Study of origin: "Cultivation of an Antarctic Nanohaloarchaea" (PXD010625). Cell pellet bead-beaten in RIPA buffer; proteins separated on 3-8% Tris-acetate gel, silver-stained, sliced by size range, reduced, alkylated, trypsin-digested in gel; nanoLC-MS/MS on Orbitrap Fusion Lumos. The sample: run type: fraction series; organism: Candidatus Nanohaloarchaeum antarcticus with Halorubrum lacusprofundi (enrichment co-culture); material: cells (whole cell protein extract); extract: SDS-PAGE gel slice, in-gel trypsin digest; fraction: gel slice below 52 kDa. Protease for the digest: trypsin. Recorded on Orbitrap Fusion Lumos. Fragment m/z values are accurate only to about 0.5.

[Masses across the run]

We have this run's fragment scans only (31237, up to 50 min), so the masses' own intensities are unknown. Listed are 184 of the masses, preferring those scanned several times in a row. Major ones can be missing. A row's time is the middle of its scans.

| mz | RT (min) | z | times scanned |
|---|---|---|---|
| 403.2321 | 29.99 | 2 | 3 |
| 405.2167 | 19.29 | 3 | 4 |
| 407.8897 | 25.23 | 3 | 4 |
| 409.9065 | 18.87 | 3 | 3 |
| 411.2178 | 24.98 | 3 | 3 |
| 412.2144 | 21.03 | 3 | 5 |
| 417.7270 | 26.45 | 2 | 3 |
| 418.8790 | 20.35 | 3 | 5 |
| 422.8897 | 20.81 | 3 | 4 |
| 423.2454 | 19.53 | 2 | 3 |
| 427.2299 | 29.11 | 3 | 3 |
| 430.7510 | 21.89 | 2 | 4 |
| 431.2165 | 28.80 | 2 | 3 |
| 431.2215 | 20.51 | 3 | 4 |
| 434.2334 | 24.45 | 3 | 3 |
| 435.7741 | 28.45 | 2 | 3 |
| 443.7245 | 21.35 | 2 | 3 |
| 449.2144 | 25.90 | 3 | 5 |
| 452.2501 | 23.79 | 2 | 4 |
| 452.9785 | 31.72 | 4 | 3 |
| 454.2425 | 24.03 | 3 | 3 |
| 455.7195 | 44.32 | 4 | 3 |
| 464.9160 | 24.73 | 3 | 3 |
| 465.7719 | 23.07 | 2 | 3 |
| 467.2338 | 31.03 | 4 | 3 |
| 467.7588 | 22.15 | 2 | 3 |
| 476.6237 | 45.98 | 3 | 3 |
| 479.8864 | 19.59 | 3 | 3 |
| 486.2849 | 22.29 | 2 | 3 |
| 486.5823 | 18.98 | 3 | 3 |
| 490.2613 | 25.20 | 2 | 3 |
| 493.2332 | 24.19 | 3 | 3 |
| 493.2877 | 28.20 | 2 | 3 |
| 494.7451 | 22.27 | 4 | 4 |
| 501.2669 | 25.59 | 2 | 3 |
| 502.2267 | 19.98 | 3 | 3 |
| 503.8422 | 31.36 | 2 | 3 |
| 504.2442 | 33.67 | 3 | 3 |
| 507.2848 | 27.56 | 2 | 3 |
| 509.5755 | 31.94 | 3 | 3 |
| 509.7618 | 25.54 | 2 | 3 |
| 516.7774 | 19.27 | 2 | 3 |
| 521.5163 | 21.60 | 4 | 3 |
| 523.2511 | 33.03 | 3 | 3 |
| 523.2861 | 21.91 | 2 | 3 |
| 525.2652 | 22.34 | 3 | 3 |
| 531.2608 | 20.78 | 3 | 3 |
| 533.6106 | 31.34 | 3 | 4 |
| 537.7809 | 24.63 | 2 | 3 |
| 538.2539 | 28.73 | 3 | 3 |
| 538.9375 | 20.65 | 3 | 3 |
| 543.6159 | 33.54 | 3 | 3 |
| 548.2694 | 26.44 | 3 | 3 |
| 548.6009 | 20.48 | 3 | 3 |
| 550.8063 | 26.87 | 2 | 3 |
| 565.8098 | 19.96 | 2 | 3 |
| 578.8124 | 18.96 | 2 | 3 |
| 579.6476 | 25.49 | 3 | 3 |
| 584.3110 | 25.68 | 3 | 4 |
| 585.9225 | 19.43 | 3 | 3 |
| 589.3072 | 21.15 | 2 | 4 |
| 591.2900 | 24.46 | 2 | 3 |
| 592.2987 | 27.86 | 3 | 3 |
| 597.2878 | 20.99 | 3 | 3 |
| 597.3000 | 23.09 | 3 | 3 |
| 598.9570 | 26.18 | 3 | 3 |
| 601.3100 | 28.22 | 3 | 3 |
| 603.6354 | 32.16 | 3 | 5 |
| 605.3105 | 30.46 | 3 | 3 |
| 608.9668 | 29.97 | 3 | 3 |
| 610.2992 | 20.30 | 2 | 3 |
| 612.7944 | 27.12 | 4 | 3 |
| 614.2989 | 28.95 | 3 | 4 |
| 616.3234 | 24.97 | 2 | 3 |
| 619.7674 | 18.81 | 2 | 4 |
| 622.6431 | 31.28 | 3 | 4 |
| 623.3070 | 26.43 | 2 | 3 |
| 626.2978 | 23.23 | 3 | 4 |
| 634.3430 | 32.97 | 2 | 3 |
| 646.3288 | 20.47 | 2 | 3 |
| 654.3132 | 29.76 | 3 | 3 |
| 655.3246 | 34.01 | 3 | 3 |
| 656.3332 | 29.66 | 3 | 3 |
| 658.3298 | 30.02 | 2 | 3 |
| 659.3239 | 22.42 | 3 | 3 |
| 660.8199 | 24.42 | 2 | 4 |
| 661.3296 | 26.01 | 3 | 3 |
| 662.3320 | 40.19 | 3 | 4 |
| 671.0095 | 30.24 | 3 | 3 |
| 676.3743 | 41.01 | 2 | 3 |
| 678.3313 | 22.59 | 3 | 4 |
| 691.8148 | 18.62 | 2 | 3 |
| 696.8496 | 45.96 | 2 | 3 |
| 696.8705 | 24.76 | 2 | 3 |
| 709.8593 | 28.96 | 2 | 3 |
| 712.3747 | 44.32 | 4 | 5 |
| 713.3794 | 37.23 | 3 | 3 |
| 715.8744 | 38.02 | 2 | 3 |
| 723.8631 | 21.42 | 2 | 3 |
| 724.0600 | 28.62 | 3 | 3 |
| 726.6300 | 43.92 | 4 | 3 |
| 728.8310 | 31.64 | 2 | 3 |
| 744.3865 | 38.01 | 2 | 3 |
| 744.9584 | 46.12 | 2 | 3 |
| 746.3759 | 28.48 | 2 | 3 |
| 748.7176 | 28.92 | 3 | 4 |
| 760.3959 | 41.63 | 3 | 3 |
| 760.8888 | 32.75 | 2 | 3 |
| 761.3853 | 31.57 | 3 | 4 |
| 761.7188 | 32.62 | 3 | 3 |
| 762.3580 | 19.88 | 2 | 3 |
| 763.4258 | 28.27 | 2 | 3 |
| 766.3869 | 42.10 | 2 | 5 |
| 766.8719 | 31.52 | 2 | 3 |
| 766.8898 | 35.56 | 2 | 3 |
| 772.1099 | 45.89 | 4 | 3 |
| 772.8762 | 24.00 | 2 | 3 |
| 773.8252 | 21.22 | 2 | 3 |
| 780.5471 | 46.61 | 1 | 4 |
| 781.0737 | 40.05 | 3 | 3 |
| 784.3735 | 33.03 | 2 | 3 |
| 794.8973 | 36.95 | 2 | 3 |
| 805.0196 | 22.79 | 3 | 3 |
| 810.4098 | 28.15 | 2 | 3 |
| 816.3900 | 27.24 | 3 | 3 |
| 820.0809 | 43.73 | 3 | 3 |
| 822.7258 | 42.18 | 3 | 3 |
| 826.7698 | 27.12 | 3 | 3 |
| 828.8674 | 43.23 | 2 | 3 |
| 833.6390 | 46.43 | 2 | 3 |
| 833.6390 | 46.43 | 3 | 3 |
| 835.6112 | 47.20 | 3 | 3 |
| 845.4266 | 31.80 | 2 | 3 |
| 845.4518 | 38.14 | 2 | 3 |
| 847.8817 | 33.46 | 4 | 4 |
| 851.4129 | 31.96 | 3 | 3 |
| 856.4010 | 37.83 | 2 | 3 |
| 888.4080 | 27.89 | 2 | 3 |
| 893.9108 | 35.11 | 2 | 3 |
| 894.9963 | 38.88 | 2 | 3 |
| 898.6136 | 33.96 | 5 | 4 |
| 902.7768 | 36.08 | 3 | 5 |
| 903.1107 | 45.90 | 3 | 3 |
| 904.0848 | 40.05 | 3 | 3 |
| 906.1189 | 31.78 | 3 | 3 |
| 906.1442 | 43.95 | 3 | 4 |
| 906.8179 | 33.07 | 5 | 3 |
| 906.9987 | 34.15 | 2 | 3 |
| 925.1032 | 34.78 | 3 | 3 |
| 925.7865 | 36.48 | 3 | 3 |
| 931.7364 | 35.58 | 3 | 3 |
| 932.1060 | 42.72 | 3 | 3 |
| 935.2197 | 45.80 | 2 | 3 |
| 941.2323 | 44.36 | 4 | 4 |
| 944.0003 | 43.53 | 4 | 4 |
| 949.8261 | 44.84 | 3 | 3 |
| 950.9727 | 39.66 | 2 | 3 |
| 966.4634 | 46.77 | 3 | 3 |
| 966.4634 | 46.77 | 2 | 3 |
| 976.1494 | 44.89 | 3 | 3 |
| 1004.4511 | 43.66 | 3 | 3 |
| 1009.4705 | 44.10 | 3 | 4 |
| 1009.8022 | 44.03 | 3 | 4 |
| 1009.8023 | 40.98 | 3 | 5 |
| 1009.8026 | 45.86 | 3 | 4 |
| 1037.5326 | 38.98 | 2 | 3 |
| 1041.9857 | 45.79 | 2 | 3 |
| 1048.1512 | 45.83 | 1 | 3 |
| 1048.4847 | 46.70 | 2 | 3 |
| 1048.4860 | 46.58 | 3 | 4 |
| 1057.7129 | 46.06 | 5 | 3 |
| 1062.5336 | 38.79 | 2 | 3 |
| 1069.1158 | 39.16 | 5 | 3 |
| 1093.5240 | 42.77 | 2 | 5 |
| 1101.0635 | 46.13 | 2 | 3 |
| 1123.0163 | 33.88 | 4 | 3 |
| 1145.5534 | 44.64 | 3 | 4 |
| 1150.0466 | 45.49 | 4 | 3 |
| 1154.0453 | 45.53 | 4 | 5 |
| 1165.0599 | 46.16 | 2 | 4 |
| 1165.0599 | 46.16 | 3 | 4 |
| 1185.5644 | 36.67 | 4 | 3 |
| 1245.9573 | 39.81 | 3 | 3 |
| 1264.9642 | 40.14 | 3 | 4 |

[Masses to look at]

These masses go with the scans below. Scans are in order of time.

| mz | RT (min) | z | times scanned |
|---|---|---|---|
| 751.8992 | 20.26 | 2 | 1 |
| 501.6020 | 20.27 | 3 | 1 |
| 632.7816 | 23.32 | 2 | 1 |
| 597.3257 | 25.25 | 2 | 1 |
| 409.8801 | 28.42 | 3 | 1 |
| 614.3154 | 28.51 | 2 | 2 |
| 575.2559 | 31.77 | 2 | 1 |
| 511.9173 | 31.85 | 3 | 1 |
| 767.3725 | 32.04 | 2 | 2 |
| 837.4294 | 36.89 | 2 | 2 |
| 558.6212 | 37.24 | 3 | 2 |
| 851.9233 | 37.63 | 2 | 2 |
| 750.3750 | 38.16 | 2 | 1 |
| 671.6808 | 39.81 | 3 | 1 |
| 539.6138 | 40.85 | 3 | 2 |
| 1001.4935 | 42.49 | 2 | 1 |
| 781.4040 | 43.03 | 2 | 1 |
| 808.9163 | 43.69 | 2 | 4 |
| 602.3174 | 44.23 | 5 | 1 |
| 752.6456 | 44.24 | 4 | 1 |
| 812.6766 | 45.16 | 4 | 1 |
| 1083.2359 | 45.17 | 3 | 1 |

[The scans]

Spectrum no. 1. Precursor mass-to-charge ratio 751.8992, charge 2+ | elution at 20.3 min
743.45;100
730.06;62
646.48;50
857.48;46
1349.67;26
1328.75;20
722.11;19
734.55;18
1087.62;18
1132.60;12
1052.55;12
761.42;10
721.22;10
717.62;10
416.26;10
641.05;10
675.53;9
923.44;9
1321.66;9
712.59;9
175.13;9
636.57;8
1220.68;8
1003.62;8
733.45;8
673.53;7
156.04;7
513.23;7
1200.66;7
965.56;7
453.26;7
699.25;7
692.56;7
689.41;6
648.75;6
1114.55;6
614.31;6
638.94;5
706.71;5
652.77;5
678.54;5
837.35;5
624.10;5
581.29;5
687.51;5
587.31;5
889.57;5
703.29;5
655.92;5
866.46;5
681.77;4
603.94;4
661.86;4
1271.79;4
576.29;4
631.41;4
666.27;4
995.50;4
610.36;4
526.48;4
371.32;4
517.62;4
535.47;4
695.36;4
Top candidate: TLRENKDTEIQR
Estimated confidence: 0.99
Ion assignments:
  175.13 y(1)
  416.26 y(3)
  646.48 y(5)
  761.42 y(6)
  889.57 y(7)
  1003.62 y(8)
  1132.60 y(9)
  371.32 b(3)
  614.31 b(5)
  857.48 b(7)
  1087.62 b(9)
  1200.66 b(10)
  1328.75 b(11)
  1114.55 y(9)-H2O

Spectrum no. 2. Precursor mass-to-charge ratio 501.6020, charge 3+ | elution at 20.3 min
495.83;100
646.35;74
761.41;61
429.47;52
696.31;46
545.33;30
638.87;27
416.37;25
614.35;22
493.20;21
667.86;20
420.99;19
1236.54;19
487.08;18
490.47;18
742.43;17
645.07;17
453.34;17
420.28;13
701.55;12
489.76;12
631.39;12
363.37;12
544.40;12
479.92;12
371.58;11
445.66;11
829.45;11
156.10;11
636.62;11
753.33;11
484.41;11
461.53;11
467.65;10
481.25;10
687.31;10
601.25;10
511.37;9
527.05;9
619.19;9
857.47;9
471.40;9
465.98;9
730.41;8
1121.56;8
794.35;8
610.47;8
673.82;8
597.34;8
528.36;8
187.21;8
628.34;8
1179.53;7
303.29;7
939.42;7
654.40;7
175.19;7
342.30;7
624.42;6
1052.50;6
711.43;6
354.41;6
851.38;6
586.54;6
The same neutral mass as scan 1, in a different charge state and at about the same time. Shared peaks include that scan's b(5), b(7), y(1), y(3), y(5) and y(6).
Top candidate: TLRENKDTEIQR
Estimated confidence: 0.99
Ion assignments:
  175.19 y(1)
  303.29 y(2)
  416.37 y(3)
  545.33 y(4)
  646.35 y(5)
  761.41 y(6)
  445.66 y(7)++
  645.07 y(10)++
  701.55 y(11)++
  614.35 b(5)
  742.43 b(6)
  857.47 b(7)
  429.47 b(7)++
  479.92 b(8)++
  544.40 b(9)++
  601.25 b(10)++
  528.36 y(4)-NH3
  628.34 y(5)-H2O
  597.34 b(5)-NH3
  420.28 b(7)-H2O++
  187.21 a(2)
  495.83 precursor-H2O+++

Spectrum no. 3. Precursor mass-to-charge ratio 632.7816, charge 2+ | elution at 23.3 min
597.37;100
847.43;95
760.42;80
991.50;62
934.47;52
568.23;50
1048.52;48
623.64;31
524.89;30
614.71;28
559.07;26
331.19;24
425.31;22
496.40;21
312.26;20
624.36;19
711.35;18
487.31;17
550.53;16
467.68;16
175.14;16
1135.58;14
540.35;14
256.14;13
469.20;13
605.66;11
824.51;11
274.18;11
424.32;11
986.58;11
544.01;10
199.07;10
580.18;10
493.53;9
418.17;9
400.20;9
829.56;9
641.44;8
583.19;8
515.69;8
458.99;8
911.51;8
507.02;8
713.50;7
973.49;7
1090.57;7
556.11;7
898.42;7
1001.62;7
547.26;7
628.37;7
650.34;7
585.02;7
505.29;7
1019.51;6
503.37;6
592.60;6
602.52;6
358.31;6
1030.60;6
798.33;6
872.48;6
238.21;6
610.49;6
Top candidate: [Acetyl]-SSGGSSYGDIHR
Estimated confidence: 0.99
Ion assignments:
  175.14 y(1)
  312.26 y(2)
  425.31 y(3)
  540.35 y(4)
  597.37 y(5)
  760.42 y(6)
  847.43 y(7)
  424.32 y(7)++
  934.47 y(8)
  467.68 y(8)++
  991.50 y(9)
  496.40 y(9)++
  1048.52 y(10)
  524.89 y(10)++
  1135.58 y(11)
  568.23 y(11)++
  274.18 b(3)
  331.19 b(4)
  418.17 b(5)
  505.29 b(6)
  1090.57 b(11)
  973.49 y(9)-H2O
  1030.60 y(10)-H2O
  199.07 b(2)-H2O
  256.14 b(3)-H2O
  400.20 b(5)-H2O
  650.34 b(7)-H2O
  487.31 b(6)-H2O or y(9)-H2O++
  623.64 precursor-H2O++

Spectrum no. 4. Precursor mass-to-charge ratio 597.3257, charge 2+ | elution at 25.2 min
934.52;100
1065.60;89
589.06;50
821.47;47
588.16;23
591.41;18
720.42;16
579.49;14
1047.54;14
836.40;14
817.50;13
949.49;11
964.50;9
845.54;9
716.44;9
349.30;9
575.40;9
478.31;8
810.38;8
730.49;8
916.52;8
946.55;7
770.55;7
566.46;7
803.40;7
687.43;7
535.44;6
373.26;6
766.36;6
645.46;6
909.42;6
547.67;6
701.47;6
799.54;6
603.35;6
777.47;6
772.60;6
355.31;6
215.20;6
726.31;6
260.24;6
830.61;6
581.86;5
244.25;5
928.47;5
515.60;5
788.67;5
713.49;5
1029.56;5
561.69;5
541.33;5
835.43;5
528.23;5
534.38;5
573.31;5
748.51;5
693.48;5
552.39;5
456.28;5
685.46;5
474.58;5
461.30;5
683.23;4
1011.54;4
Top candidate: KMLTEIETTK
Estimated confidence: 0.99
Ion assignments:
  349.30 y(3)
  478.31 y(4)
  591.41 y(5)
  720.42 y(6)
  821.47 y(7)
  934.52 y(8)
  1065.60 y(9)
  260.24 b(2)
  373.26 b(3)
  603.35 b(5)
  716.44 b(6)
  845.54 b(7)
  946.55 b(8)
  1047.54 b(9)
  461.30 y(4)-NH3
  573.31 y(5)-H2O
  803.40 y(7)-H2O
  916.52 y(8)-H2O
  355.31 b(3)-H2O
  456.28 b(4)-H2O
  928.47 b(8)-H2O
  1029.56 b(9)-H2O
  575.40 a(5)
  817.50 a(7)
  588.16 precursor-H2O++

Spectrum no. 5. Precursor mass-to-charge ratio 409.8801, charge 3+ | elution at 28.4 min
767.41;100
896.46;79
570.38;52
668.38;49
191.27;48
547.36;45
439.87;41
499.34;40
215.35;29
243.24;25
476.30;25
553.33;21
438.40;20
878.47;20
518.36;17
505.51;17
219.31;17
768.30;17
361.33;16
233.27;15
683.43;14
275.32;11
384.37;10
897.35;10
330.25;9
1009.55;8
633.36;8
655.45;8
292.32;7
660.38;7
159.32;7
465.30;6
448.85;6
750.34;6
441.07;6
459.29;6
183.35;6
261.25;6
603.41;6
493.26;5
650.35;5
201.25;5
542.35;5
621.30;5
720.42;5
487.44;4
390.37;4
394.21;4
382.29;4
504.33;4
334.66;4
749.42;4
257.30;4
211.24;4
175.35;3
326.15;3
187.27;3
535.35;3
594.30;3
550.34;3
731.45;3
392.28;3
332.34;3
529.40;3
Top candidate: AFLEVDDYKK
Estimated confidence: 0.99
Ion assignments:
  275.32 y(2)
  438.40 y(3)
  553.33 y(4)
  668.38 y(5)
  334.66 y(5)++
  767.41 y(6)
  384.37 y(6)++
  896.46 y(7)
  448.85 y(7)++
  1009.55 y(8)
  505.51 y(8)++
  219.31 b(2)
  332.34 b(3)
  257.30 y(2)-H2O
  535.35 y(4)-H2O
  650.35 y(5)-H2O
  749.42 y(6)-H2O
  878.47 y(7)-H2O
  439.87 y(7)-H2O++
  201.25 b(2)-H2O
  542.35 b(5)-H2O
  191.27 a(2)
  768.30 y(6) isotope
  897.35 y(7) isotope

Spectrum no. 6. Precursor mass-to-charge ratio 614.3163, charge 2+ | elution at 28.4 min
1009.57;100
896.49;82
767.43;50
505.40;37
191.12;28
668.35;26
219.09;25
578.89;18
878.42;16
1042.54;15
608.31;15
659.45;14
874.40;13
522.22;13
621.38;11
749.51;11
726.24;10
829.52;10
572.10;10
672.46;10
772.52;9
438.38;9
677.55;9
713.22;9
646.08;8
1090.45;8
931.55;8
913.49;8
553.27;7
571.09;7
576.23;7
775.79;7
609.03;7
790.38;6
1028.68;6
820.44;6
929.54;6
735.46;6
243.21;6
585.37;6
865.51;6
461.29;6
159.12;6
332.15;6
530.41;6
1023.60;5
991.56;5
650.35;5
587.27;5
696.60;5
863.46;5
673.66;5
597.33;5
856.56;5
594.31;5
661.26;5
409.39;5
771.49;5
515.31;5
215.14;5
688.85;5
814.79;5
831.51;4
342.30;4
The same neutral mass as scan 5, at another charge and at about the same time. The peaks in common include that scan's b(3), y(3), y(4), y(5), y(6), y(7), y(8) and y(8)++.
Top candidate: AFLEVDDYKK
Estimated confidence: 0.99
Ion assignments:
  438.38 y(3)
  553.27 y(4)
  668.35 y(5)
  767.43 y(6)
  896.49 y(7)
  1009.57 y(8)
  505.40 y(8)++
  578.89 y(9)++
  219.09 b(2)
  332.15 b(3)
  461.29 b(4)
  790.38 b(7)
  650.35 y(5)-H2O
  749.51 y(6)-H2O
  878.42 y(7)-H2O
  991.56 y(8)-H2O
  191.12 a(2)

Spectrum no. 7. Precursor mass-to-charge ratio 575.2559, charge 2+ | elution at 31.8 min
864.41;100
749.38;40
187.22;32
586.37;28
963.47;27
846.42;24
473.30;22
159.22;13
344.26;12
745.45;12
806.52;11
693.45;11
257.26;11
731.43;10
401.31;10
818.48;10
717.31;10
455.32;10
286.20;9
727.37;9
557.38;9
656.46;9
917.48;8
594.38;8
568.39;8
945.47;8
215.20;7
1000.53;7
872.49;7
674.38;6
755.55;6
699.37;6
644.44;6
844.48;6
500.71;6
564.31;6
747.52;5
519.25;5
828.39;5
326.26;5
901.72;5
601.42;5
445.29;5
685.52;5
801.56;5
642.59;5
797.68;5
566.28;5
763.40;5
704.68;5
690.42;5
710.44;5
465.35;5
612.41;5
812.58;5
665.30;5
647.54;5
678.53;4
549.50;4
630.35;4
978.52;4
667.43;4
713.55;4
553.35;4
Top candidate: DAVDYIESHT
Estimated confidence: 0.99
Ion assignments:
  257.26 y(2)
  344.26 y(3)
  473.30 y(4)
  586.37 y(5)
  749.38 y(6)
  864.41 y(7)
  963.47 y(8)
  187.22 b(2)
  286.20 b(3)
  401.31 b(4)
  564.31 b(5)
  806.52 b(7)
  326.26 y(3)-H2O
  455.32 y(4)-H2O
  568.39 y(5)-H2O
  731.43 y(6)-H2O
  846.42 y(7)-H2O
  945.47 y(8)-H2O
  159.22 a(2)

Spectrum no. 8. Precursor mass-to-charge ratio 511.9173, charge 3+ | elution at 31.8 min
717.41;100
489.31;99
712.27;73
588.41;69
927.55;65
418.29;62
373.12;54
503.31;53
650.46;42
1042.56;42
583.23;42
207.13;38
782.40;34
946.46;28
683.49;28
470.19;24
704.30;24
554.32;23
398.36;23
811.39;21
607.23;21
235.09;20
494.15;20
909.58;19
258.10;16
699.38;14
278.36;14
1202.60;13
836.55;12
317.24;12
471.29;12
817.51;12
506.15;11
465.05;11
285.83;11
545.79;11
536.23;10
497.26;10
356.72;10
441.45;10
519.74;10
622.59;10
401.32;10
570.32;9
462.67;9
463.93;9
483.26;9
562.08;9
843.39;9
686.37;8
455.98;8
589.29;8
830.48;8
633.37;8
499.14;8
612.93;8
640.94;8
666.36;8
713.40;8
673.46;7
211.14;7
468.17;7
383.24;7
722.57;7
Top candidate: AYPC[Carbamidomethyl]DPIEVATAAR
Estimated confidence: 0.99
Ion assignments:
  317.24 y(3)
  418.29 y(4)
  489.31 y(5)
  588.41 y(6)
  717.41 y(7)
  830.48 y(8)
  927.55 y(9)
  1042.56 y(10)
  1202.60 y(11)
  650.46 y(12)++
  235.09 b(2)
  607.23 b(5)
  704.30 b(6)
  817.51 b(7)
  946.46 b(8)
  570.32 y(6)-H2O
  699.38 y(7)-H2O
  909.58 y(9)-H2O
  686.37 b(6)-H2O
  207.13 a(2)
  506.15 precursor-H2O+++
  589.29 y(6) isotope

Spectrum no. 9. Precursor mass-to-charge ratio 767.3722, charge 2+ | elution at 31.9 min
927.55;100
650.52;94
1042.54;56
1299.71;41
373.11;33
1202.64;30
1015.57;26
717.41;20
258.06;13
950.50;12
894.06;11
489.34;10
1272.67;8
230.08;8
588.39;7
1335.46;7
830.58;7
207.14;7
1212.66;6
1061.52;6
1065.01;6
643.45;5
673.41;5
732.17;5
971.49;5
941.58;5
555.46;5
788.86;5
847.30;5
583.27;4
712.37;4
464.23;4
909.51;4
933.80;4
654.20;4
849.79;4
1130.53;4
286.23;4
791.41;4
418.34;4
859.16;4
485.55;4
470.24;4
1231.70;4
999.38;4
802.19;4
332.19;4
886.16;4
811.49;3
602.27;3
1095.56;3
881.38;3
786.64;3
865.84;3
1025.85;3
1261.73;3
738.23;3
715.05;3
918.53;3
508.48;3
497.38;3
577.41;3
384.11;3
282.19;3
Same neutral mass as scan 8, in a different charge state and at about the same time. The peaks in common include that scan's y(5), y(6), y(7), y(8), y(9), y(10), y(11) and y(12)++.
Top candidate: AYPC[Carbamidomethyl]DPIEVATAAR
Estimated confidence: 0.99
Ion assignments:
  418.34 y(4)
  489.34 y(5)
  588.39 y(6)
  717.41 y(7)
  830.58 y(8)
  927.55 y(9)
  1042.54 y(10)
  1202.64 y(11)
  1299.71 y(12)
  650.52 y(12)++
  332.19 b(3)
  909.51 y(9)-H2O
  207.14 a(2)

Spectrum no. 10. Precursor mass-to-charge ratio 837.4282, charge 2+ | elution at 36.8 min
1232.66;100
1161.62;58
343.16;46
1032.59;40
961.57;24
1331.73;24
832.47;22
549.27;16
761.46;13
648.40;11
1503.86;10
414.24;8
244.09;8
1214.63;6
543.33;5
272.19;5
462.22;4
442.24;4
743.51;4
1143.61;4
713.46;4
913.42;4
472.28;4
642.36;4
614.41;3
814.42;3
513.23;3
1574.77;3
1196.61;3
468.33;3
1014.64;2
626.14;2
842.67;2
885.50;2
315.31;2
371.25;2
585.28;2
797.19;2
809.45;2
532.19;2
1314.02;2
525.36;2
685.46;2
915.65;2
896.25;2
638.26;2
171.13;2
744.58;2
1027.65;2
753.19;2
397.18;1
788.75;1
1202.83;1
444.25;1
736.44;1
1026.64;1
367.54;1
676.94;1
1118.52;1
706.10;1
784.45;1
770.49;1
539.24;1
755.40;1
Top candidate: VAD[Carbamidomethyl]VAEAEALVSWTR
Estimated confidence: 0.90
Ion assignments:
  462.22 y(3)
  549.27 y(4)
  648.40 y(5)
  761.46 y(6)
  832.47 y(7)
  961.57 y(8)
  1032.59 y(9)
  1161.62 y(10)
  1232.66 y(11)
  1331.73 y(12)
  1503.86 y(13)
  1574.77 y(14)
  171.13 b(2)
  343.16 b(3)
  442.24 b(4)
  513.23 b(5)
  642.36 b(6)
  713.46 b(7)
  913.42 b(9)
  472.28 y(8)-H2O++
  1014.64 y(9)-H2O
  1143.61 y(10)-H2O
  1214.63 y(11)-H2O
  315.31 a(3)
  414.24 a(4)
  614.41 a(6)
  885.50 a(9)

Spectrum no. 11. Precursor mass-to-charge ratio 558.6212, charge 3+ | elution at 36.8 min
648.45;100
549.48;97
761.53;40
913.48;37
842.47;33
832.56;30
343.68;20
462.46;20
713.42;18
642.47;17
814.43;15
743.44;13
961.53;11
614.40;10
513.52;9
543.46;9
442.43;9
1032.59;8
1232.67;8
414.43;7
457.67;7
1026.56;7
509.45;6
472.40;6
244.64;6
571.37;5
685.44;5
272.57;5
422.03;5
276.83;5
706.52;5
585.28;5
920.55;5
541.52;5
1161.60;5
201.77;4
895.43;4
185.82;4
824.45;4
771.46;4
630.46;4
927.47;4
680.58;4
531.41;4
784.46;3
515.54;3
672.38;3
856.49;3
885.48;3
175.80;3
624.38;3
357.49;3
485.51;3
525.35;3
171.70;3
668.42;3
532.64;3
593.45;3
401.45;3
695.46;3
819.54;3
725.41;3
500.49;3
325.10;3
The same neutral mass as scan 10, at another charge and at about the same time. A modification may sit on another residue here, which would move the fragments between the two sites. Recurring here: that scan's y(4), y(5), y(6), y(7), y(8), y(9), y(10) and y(11).
Top candidate: [Carbamidomethyl]-VADVAEAEALVSWTR
Estimated confidence: 0.65
Alternatives: VAD[Carbamidomethyl]VAEAEALVSWTR - 0.10
Ion assignments (best match):
  462.46 y(3)
  549.48 y(4)
  648.45 y(5)
  761.53 y(6)
  832.56 y(7)
  961.53 y(8)
  1032.59 y(9)
  1161.60 y(10)
  1232.67 y(11)
  442.43 b(4)
  642.47 b(6)
  713.42 b(7)
  842.47 b(8)
  913.48 b(9)
  1026.56 b(10)
  531.41 y(4)-H2O
  630.46 y(5)-H2O
  743.44 y(6)-H2O
  624.38 b(6)-H2O
  695.46 b(7)-H2O
  824.45 b(8)-H2O
  614.40 a(6)
  513.52 b(5) or b(10)++

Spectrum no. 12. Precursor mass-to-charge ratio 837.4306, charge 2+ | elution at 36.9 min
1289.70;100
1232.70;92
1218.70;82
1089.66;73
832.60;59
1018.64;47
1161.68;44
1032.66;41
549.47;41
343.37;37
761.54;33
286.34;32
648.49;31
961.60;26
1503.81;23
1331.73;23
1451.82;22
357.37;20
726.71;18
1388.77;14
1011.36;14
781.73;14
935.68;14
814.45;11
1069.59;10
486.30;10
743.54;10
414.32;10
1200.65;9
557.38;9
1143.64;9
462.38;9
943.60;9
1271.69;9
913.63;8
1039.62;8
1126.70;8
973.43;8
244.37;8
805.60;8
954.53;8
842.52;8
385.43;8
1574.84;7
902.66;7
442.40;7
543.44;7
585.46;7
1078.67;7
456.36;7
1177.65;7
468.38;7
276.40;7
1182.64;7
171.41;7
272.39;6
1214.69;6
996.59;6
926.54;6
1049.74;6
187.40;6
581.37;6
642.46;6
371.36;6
Top candidate: VAD[Carbamidomethyl]VAEAEALVSWTR
Estimated confidence: 0.40
Alternatives: VADVAE[Carbamidomethyl]AEALVSWTR - 0.25; VADVAEAE[Carbamidomethyl]ALVSWTR - 0.05
Ion assignments (best match):
  276.40 y(2)
  462.38 y(3)
  549.47 y(4)
  648.49 y(5)
  761.54 y(6)
  832.60 y(7)
  961.60 y(8)
  1032.66 y(9)
  1161.68 y(10)
  581.37 y(10)++
  1232.70 y(11)
  1331.73 y(12)
  1503.81 y(13)
  1574.84 y(14)
  171.41 b(2)
  343.37 b(3)
  442.40 b(4)
  642.46 b(6)
  842.52 b(8)
  913.63 b(9)
  743.54 y(6)-H2O
  943.60 y(8)-H2O
  1143.64 y(10)-H2O
  1214.69 y(11)-H2O
  414.32 a(4)
  814.45 a(8)

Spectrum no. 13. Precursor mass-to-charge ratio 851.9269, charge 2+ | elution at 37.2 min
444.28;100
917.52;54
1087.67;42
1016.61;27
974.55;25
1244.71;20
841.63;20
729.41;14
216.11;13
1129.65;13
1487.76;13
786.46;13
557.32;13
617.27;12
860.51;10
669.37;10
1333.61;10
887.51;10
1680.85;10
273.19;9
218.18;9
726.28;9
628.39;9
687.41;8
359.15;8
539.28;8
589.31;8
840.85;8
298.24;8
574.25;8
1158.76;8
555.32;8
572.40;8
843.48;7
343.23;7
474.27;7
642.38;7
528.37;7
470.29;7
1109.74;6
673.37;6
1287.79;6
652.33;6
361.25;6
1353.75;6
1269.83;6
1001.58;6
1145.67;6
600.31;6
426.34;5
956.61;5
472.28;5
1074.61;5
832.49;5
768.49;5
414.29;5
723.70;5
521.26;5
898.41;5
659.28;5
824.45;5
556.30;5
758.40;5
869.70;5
Top candidate: SQGWDLVGMTAIPEAK
Estimated confidence: 0.99
Ion assignments:
  218.18 y(2)
  444.28 y(4)
  557.32 y(5)
  628.39 y(6)
  729.41 y(7)
  860.51 y(8)
  917.52 y(9)
  1016.61 y(10)
  1129.65 y(11)
  1244.71 y(12)
  1487.76 y(14)
  216.11 b(2)
  273.19 b(3)
  574.25 b(5)
  687.41 b(6)
  786.46 b(7)
  974.55 b(9)
  426.34 y(4)-H2O
  539.28 y(5)-H2O
  669.37 b(6)-H2O
  768.49 b(7)-H2O
  956.61 b(9)-H2O
  659.28 a(6)
  758.40 a(7)

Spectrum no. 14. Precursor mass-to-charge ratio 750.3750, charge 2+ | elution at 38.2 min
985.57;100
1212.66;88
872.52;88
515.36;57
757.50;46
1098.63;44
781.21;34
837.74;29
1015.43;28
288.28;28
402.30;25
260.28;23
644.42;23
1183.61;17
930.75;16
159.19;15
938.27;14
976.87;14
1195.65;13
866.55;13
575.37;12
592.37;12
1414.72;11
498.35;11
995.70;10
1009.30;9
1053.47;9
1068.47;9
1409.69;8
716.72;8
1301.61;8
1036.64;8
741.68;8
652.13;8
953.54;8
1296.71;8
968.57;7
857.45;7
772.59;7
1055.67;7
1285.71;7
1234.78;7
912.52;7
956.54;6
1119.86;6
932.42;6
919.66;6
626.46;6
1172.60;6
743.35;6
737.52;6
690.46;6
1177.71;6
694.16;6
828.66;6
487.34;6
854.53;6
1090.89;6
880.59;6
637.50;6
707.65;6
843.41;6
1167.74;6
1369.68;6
Top candidate: TWNLLDLEPNER
Estimated confidence: 0.95
Ion assignments:
  644.42 y(5)
  757.50 y(6)
  872.52 y(7)
  985.57 y(8)
  1098.63 y(9)
  1212.66 y(10)
  288.28 b(2)
  402.30 b(3)
  743.35 b(6)
  626.46 y(5)-H2O
  854.53 y(7)-H2O
  1195.65 y(10)-NH3
  260.28 a(2)
  487.34 a(4)
  498.35 b(4)-NH3 or y(4)-NH3
  515.36 y(4) or b(4)
  741.68 precursor-H2O++
  159.19 Imm-W

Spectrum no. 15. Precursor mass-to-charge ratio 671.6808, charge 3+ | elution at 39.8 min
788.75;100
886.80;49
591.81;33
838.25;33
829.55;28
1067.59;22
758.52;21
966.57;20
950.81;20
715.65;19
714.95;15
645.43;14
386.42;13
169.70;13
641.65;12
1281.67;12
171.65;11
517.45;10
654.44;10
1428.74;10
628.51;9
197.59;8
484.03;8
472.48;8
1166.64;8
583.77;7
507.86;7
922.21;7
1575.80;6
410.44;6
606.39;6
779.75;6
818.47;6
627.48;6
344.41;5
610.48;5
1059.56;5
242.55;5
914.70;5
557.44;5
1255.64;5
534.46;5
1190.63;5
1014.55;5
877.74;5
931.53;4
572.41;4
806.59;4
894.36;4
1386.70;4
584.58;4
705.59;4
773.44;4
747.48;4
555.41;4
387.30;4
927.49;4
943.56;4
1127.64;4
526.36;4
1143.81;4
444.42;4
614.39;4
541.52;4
Top candidate: LGAPVFFDVTHALQMPGGR
Estimated confidence: 0.99
Ion assignments:
  386.42 y(4)
  517.45 y(5)
  645.43 y(6)
  758.52 y(7)
  829.55 y(8)
  966.57 y(9)
  484.03 y(9)++
  1067.59 y(10)
  534.46 y(10)++
  1281.67 y(12)
  641.65 y(12)++
  1428.74 y(13)
  714.95 y(13)++
  1575.80 y(14)
  788.75 y(14)++
  838.25 y(15)++
  886.80 y(16)++
  922.21 y(17)++
  950.81 y(18)++
  1255.64 b(12)
  628.51 b(12)++
  627.48 y(6)-H2O
  557.44 a(6)
  387.30 y(4) isotope

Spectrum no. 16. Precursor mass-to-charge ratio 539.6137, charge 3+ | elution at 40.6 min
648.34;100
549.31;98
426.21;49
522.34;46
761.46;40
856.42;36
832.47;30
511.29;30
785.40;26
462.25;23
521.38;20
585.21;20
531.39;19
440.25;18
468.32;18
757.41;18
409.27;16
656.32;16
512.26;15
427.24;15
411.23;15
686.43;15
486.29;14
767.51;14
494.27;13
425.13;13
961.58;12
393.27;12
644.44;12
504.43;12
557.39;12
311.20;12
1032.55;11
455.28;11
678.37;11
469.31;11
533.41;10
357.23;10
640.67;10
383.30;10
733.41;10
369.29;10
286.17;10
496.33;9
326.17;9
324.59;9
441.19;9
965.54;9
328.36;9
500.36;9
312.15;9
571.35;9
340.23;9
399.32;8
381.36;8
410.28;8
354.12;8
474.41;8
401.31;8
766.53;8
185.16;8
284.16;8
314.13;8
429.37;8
Compared with scan 10, the neutral mass is about 57.02 Da lighter. The peaks in common include scan 10's y(3), y(4), y(5), y(6), y(7), y(8) and y(9). Shifted by that mass: that scan's b(3) to 286.17, b(6) to 585.21, b(7) to 656.32, b(9) to 856.42.
Top candidate: VADVAEAEALVSWTR
Estimated confidence: 0.99
Ion assignments:
  462.25 y(3)
  549.31 y(4)
  648.34 y(5)
  761.46 y(6)
  381.36 y(6)++
  832.47 y(7)
  961.58 y(8)
  1032.55 y(9)
  286.17 b(3)
  585.21 b(6)
  656.32 b(7)
  785.40 b(8)
  393.27 b(8)++
  856.42 b(9)
  357.23 a(4)

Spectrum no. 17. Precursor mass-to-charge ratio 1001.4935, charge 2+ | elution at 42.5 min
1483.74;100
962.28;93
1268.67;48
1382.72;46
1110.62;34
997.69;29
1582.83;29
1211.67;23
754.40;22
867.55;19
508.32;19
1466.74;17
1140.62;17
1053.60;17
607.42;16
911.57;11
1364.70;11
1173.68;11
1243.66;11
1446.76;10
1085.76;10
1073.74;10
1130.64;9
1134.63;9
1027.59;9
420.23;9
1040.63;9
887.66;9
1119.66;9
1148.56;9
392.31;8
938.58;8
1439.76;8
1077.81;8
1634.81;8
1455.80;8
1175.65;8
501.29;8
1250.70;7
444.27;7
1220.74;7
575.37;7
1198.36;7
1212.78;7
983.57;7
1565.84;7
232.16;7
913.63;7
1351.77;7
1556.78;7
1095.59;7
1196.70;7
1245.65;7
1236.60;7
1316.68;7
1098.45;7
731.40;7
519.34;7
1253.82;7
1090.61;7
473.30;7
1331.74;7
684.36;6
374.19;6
Top candidate: GFSGAVTNGTGWLFVFEGR
Estimated confidence: 0.99
Ion assignments:
  232.16 y(2)
  508.32 y(4)
  607.42 y(5)
  754.40 y(6)
  867.55 y(7)
  1053.60 y(8)
  1110.62 y(9)
  1211.67 y(10)
  1268.67 y(11)
  1382.72 y(12)
  1483.74 y(13)
  1582.83 y(14)
  420.23 b(5)
  519.34 b(6)
  1250.70 y(11)-H2O
  1364.70 y(12)-H2O
  1565.84 y(14)-NH3
  501.29 b(6)-H2O
  392.31 a(5)
  1220.74 a(13)
  1466.74 y(13)-NH3 or a(15)
  1212.78 y(10) isotope

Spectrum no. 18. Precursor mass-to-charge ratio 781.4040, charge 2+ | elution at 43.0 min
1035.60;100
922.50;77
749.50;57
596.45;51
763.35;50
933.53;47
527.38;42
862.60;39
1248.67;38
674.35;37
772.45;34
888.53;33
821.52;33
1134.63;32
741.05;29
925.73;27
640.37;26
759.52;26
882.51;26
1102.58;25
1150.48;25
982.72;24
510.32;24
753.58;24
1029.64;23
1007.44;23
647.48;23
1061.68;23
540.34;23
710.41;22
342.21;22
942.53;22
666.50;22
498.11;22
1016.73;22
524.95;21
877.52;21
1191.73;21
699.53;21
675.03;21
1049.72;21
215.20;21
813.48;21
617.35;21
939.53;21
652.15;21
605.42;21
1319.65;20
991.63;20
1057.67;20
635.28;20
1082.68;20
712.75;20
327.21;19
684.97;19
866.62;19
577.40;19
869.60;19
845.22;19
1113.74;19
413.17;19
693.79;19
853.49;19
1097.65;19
Top candidate: SLLNVITFGAFGHEG
Estimated confidence: 0.99
Ion assignments:
  342.21 y(3)
  617.35 y(6)
  674.35 y(7)
  821.52 y(8)
  922.50 y(9)
  1035.60 y(10)
  1134.63 y(11)
  1248.67 y(12)
  527.38 b(5)
  640.37 b(6)
  888.53 b(8)
  1016.73 b(10)
  510.32 b(5)-NH3
  772.45 precursor-H2O++

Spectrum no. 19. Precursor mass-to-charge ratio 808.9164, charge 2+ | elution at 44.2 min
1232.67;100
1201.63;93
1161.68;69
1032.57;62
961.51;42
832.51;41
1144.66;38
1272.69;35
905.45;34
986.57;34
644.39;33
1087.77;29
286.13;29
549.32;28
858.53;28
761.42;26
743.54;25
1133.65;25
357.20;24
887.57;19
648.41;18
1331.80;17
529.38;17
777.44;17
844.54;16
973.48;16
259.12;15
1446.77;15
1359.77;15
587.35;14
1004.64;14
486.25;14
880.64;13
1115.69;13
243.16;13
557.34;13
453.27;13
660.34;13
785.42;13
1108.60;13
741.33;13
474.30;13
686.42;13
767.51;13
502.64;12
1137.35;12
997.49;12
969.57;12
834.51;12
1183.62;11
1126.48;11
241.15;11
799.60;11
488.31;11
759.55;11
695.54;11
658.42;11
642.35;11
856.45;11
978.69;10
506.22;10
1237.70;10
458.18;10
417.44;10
The same neutral mass as scan 16, at another charge, but 4 min later. Recurring here: scan 16's b(8), b(9), y(4), y(5), y(6), y(7), y(8) and y(9).
Top candidate: VADVAEAEALVSWTR
Estimated confidence: 0.99
Ion assignments:
  549.32 y(4)
  648.41 y(5)
  761.42 y(6)
  832.51 y(7)
  961.51 y(8)
  1032.57 y(9)
  1161.68 y(10)
  1232.67 y(11)
  1331.80 y(12)
  1446.77 y(13)
  759.55 y(14)++
  286.13 b(3)
  785.42 b(8)
  856.45 b(9)
  969.57 b(10)
  357.20 a(4)
  557.34 a(6)

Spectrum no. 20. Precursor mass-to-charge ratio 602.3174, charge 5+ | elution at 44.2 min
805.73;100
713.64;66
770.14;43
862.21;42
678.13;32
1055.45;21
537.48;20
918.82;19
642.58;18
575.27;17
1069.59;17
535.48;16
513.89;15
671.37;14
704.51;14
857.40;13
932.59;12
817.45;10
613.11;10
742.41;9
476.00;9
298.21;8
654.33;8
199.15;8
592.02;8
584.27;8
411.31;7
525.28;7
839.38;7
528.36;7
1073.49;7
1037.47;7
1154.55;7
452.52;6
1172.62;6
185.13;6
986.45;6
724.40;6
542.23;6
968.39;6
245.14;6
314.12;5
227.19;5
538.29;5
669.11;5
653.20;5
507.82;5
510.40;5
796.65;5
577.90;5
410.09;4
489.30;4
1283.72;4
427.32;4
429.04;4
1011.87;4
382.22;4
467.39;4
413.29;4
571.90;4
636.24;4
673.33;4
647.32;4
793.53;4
Top candidate: QQGLDEADESVIIALAATLHDIGHVVHR
Estimated confidence: 0.99
Ion assignments:
  411.31 y(3)
  510.40 y(4)
  647.32 y(5)
  704.51 y(6)
  817.45 y(7)
  932.59 y(8)
  1069.59 y(9)
  535.48 y(9)++
  592.02 y(10)++
  1283.72 y(11)
  642.58 y(11)++
  678.13 y(12)++
  713.64 y(13)++
  770.14 y(14)++
  513.89 y(14)+++
  805.73 y(15)++
  862.21 y(16)++
  575.27 y(16)+++
  918.82 y(17)++
  613.11 y(17)+++
  1011.87 y(19)++
  314.12 b(3)
  427.32 b(4)
  542.23 b(5)
  671.37 b(6)
  742.41 b(7)
  857.40 b(8)
  986.45 b(9)
  1073.49 b(10)
  1172.62 b(11)
  525.28 b(5)-NH3
  654.33 b(6)-NH3
  724.40 b(7)-H2O
  839.38 b(8)-H2O
  1055.45 b(10)-H2O
  1154.55 b(11)-H2O
  537.48 y(15)+++ or b(10)++

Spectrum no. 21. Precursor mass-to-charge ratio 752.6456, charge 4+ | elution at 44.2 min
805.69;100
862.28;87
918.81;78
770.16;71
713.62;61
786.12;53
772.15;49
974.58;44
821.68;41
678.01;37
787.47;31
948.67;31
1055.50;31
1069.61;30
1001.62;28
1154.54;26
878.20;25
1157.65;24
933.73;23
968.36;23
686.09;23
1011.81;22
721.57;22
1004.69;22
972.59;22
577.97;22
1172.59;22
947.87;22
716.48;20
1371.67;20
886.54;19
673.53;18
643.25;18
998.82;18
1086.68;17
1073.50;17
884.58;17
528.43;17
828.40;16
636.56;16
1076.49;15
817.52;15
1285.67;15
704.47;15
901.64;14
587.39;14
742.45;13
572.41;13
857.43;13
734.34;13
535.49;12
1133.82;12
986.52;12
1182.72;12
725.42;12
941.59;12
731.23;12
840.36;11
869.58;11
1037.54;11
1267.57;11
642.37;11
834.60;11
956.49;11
The same neutral mass as scan 20, in a different charge state and at about the same time. Recurring here: scan 20's y(11)++, y(12)++, y(13)++, y(14)++, y(15)++, y(16)++, y(17)++ and y(19)++.
Top candidate: QQGLDEADESVIIALAATLHDIGHVVHR
Estimated confidence: 0.99
Ion assignments:
  704.47 y(6)
  817.52 y(7)
  1069.61 y(9)
  535.49 y(9)++
  1182.72 y(10)
  642.37 y(11)++
  678.01 y(12)++
  713.62 y(13)++
  770.16 y(14)++
  805.69 y(15)++
  862.28 y(16)++
  918.81 y(17)++
  1011.81 y(19)++
  1076.49 y(20)++
  1133.82 y(21)++
  742.45 b(7)
  857.43 b(8)
  986.52 b(9)
  1073.50 b(10)
  1172.59 b(11)
  1285.67 b(12)
  840.36 b(8)-NH3
  1055.50 b(10)-H2O
  1154.54 b(11)-H2O
  1267.57 b(12)-H2O
  968.36 y(18)++ or b(9)-H2O

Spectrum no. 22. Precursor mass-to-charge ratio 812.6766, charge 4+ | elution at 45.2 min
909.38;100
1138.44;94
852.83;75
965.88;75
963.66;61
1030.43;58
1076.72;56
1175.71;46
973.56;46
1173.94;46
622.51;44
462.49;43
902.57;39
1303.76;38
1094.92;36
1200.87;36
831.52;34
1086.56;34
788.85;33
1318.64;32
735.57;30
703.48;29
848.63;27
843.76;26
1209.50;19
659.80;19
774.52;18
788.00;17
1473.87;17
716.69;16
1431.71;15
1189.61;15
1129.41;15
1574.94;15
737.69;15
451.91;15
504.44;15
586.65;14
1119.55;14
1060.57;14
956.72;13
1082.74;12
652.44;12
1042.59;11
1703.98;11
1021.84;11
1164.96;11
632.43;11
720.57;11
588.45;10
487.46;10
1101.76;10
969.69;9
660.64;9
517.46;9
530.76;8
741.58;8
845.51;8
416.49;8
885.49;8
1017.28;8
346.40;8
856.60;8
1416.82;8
Top candidate: KAPGYADQAASEELLETGIKVIDLIC[Carbamidomethyl]PFAK
Estimated confidence: 0.99
Ion assignments:
  462.49 y(4)
  622.51 y(5)
  735.57 y(6)
  848.63 y(7)
  963.66 y(8)
  1076.72 y(9)
  1175.71 y(10)
  1303.76 y(11)
  652.44 y(11)++
  1416.82 y(12)
  1473.87 y(13)
  737.69 y(13)++
  1574.94 y(14)
  788.00 y(14)++
  1703.98 y(15)
  852.83 y(15)++
  909.38 y(16)++
  965.88 y(17)++
  1030.43 y(18)++
  1094.92 y(19)++
  1138.44 y(20)++
  1173.94 y(21)++
  1209.50 y(22)++
  1017.28 y(28)+++
  517.46 b(5)
  588.45 b(6)
  703.48 b(7)
  831.52 b(8)
  416.49 b(8)++
  902.57 b(9)
  451.91 b(9)++
  973.56 b(10)
  487.46 b(10)++
  1060.57 b(11)
  530.76 b(11)++
  1189.61 b(12)
  1318.64 b(13)
  659.80 b(13)++
  1431.71 b(14)
  716.69 b(14)++
  1086.56 b(21)++
  1200.87 b(23)++
  1129.41 y(20)-H2O++
  1164.96 y(21)-H2O++
  885.49 b(9)-NH3
  1042.59 b(11)-H2O
  956.72 y(17)-H2O++ or b(10)-NH3

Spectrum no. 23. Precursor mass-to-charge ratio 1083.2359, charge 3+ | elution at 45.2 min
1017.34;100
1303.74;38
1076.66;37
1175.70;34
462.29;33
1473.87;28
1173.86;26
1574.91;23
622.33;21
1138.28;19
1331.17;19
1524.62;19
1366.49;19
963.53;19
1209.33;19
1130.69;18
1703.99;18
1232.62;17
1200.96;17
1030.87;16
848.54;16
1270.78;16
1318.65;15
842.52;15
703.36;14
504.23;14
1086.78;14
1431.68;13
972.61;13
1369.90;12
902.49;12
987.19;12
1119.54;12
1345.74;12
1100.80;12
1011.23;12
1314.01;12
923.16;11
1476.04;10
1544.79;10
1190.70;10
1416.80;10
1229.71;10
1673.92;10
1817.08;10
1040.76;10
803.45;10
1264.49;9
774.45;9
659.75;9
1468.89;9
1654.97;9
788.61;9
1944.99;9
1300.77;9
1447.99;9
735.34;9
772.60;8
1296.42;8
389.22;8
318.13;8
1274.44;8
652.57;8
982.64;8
The same neutral mass as scan 22, in a different charge state and at about the same time. The peaks in common include scan 22's y(12), y(13), y(14), y(15), y(20)++, y(21)++, y(22)++ and y(28)+++.
Top candidate: KAPGYADQAASEELLETGIKVIDLIC[Carbamidomethyl]PFAK
Estimated confidence: 0.99
Ion assignments:
  462.29 y(4)
  622.33 y(5)
  735.34 y(6)
  848.54 y(7)
  963.53 y(8)
  1076.66 y(9)
  1175.70 y(10)
  1303.74 y(11)
  652.57 y(11)++
  1416.80 y(12)
  1473.87 y(13)
  1574.91 y(14)
  1703.99 y(15)
  1817.08 y(16)
  1138.28 y(20)++
  1173.86 y(21)++
  1209.33 y(22)++
  1331.17 y(24)++
  1366.49 y(25)++
  1447.99 y(26)++
  1524.62 y(28)++
  1017.34 y(28)+++
  1040.76 y(29)+++
  703.36 b(7)
  902.49 b(9)
  1318.65 b(13)
  659.75 b(13)++
  1431.68 b(14)
  1544.79 b(15)
  1673.92 b(16)
  1944.99 b(19)
  1086.78 b(21)++
  1314.01 b(25)++
  803.45 a(8)
  1200.96 b(23)++ or y(22)-NH3++

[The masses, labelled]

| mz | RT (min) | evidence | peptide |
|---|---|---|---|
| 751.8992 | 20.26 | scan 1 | TLRENKDTEIQR |
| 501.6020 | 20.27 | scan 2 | TLRENKDTEIQR |
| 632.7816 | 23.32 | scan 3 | [Acetyl]-SSGGSSYGDIHR |
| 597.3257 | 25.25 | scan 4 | KMLTEIETTK |
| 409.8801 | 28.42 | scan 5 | AFLEVDDYKK |
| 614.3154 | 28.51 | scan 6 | AFLEVDDYKK |
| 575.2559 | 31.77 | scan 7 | DAVDYIESHT |
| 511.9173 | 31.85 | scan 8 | AYPC[Carbamidomethyl]DPIEVATAAR |
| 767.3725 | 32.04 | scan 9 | AYPC[Carbamidomethyl]DPIEVATAAR |
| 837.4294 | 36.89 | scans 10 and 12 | VAD[Carbamidomethyl]VAEAEALVSWTR |
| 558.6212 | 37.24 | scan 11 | [Carbamidomethyl]-VADVAEAEALVSWTR (uncertain) |
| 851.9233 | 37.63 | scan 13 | SQGWDLVGMTAIPEAK |
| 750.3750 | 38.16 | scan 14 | TWNLLDLEPNER |
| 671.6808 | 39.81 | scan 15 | LGAPVFFDVTHALQMPGGR |
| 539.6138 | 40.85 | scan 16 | VADVAEAEALVSWTR |
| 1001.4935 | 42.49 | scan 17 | GFSGAVTNGTGWLFVFEGR |
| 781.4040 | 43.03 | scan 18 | SLLNVITFGAFGHEG |
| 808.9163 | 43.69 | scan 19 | VADVAEAEALVSWTR |
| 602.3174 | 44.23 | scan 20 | QQGLDEADESVIIALAATLHDIGHVVHR |
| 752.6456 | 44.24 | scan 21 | QQGLDEADESVIIALAATLHDIGHVVHR |
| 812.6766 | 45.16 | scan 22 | KAPGYADQAASEELLETGIKVIDLIC[Carbamidomethyl]PFAK |
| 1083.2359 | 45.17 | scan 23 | KAPGYADQAASEELLETGIKVIDLIC[Carbamidomethyl]PFAK |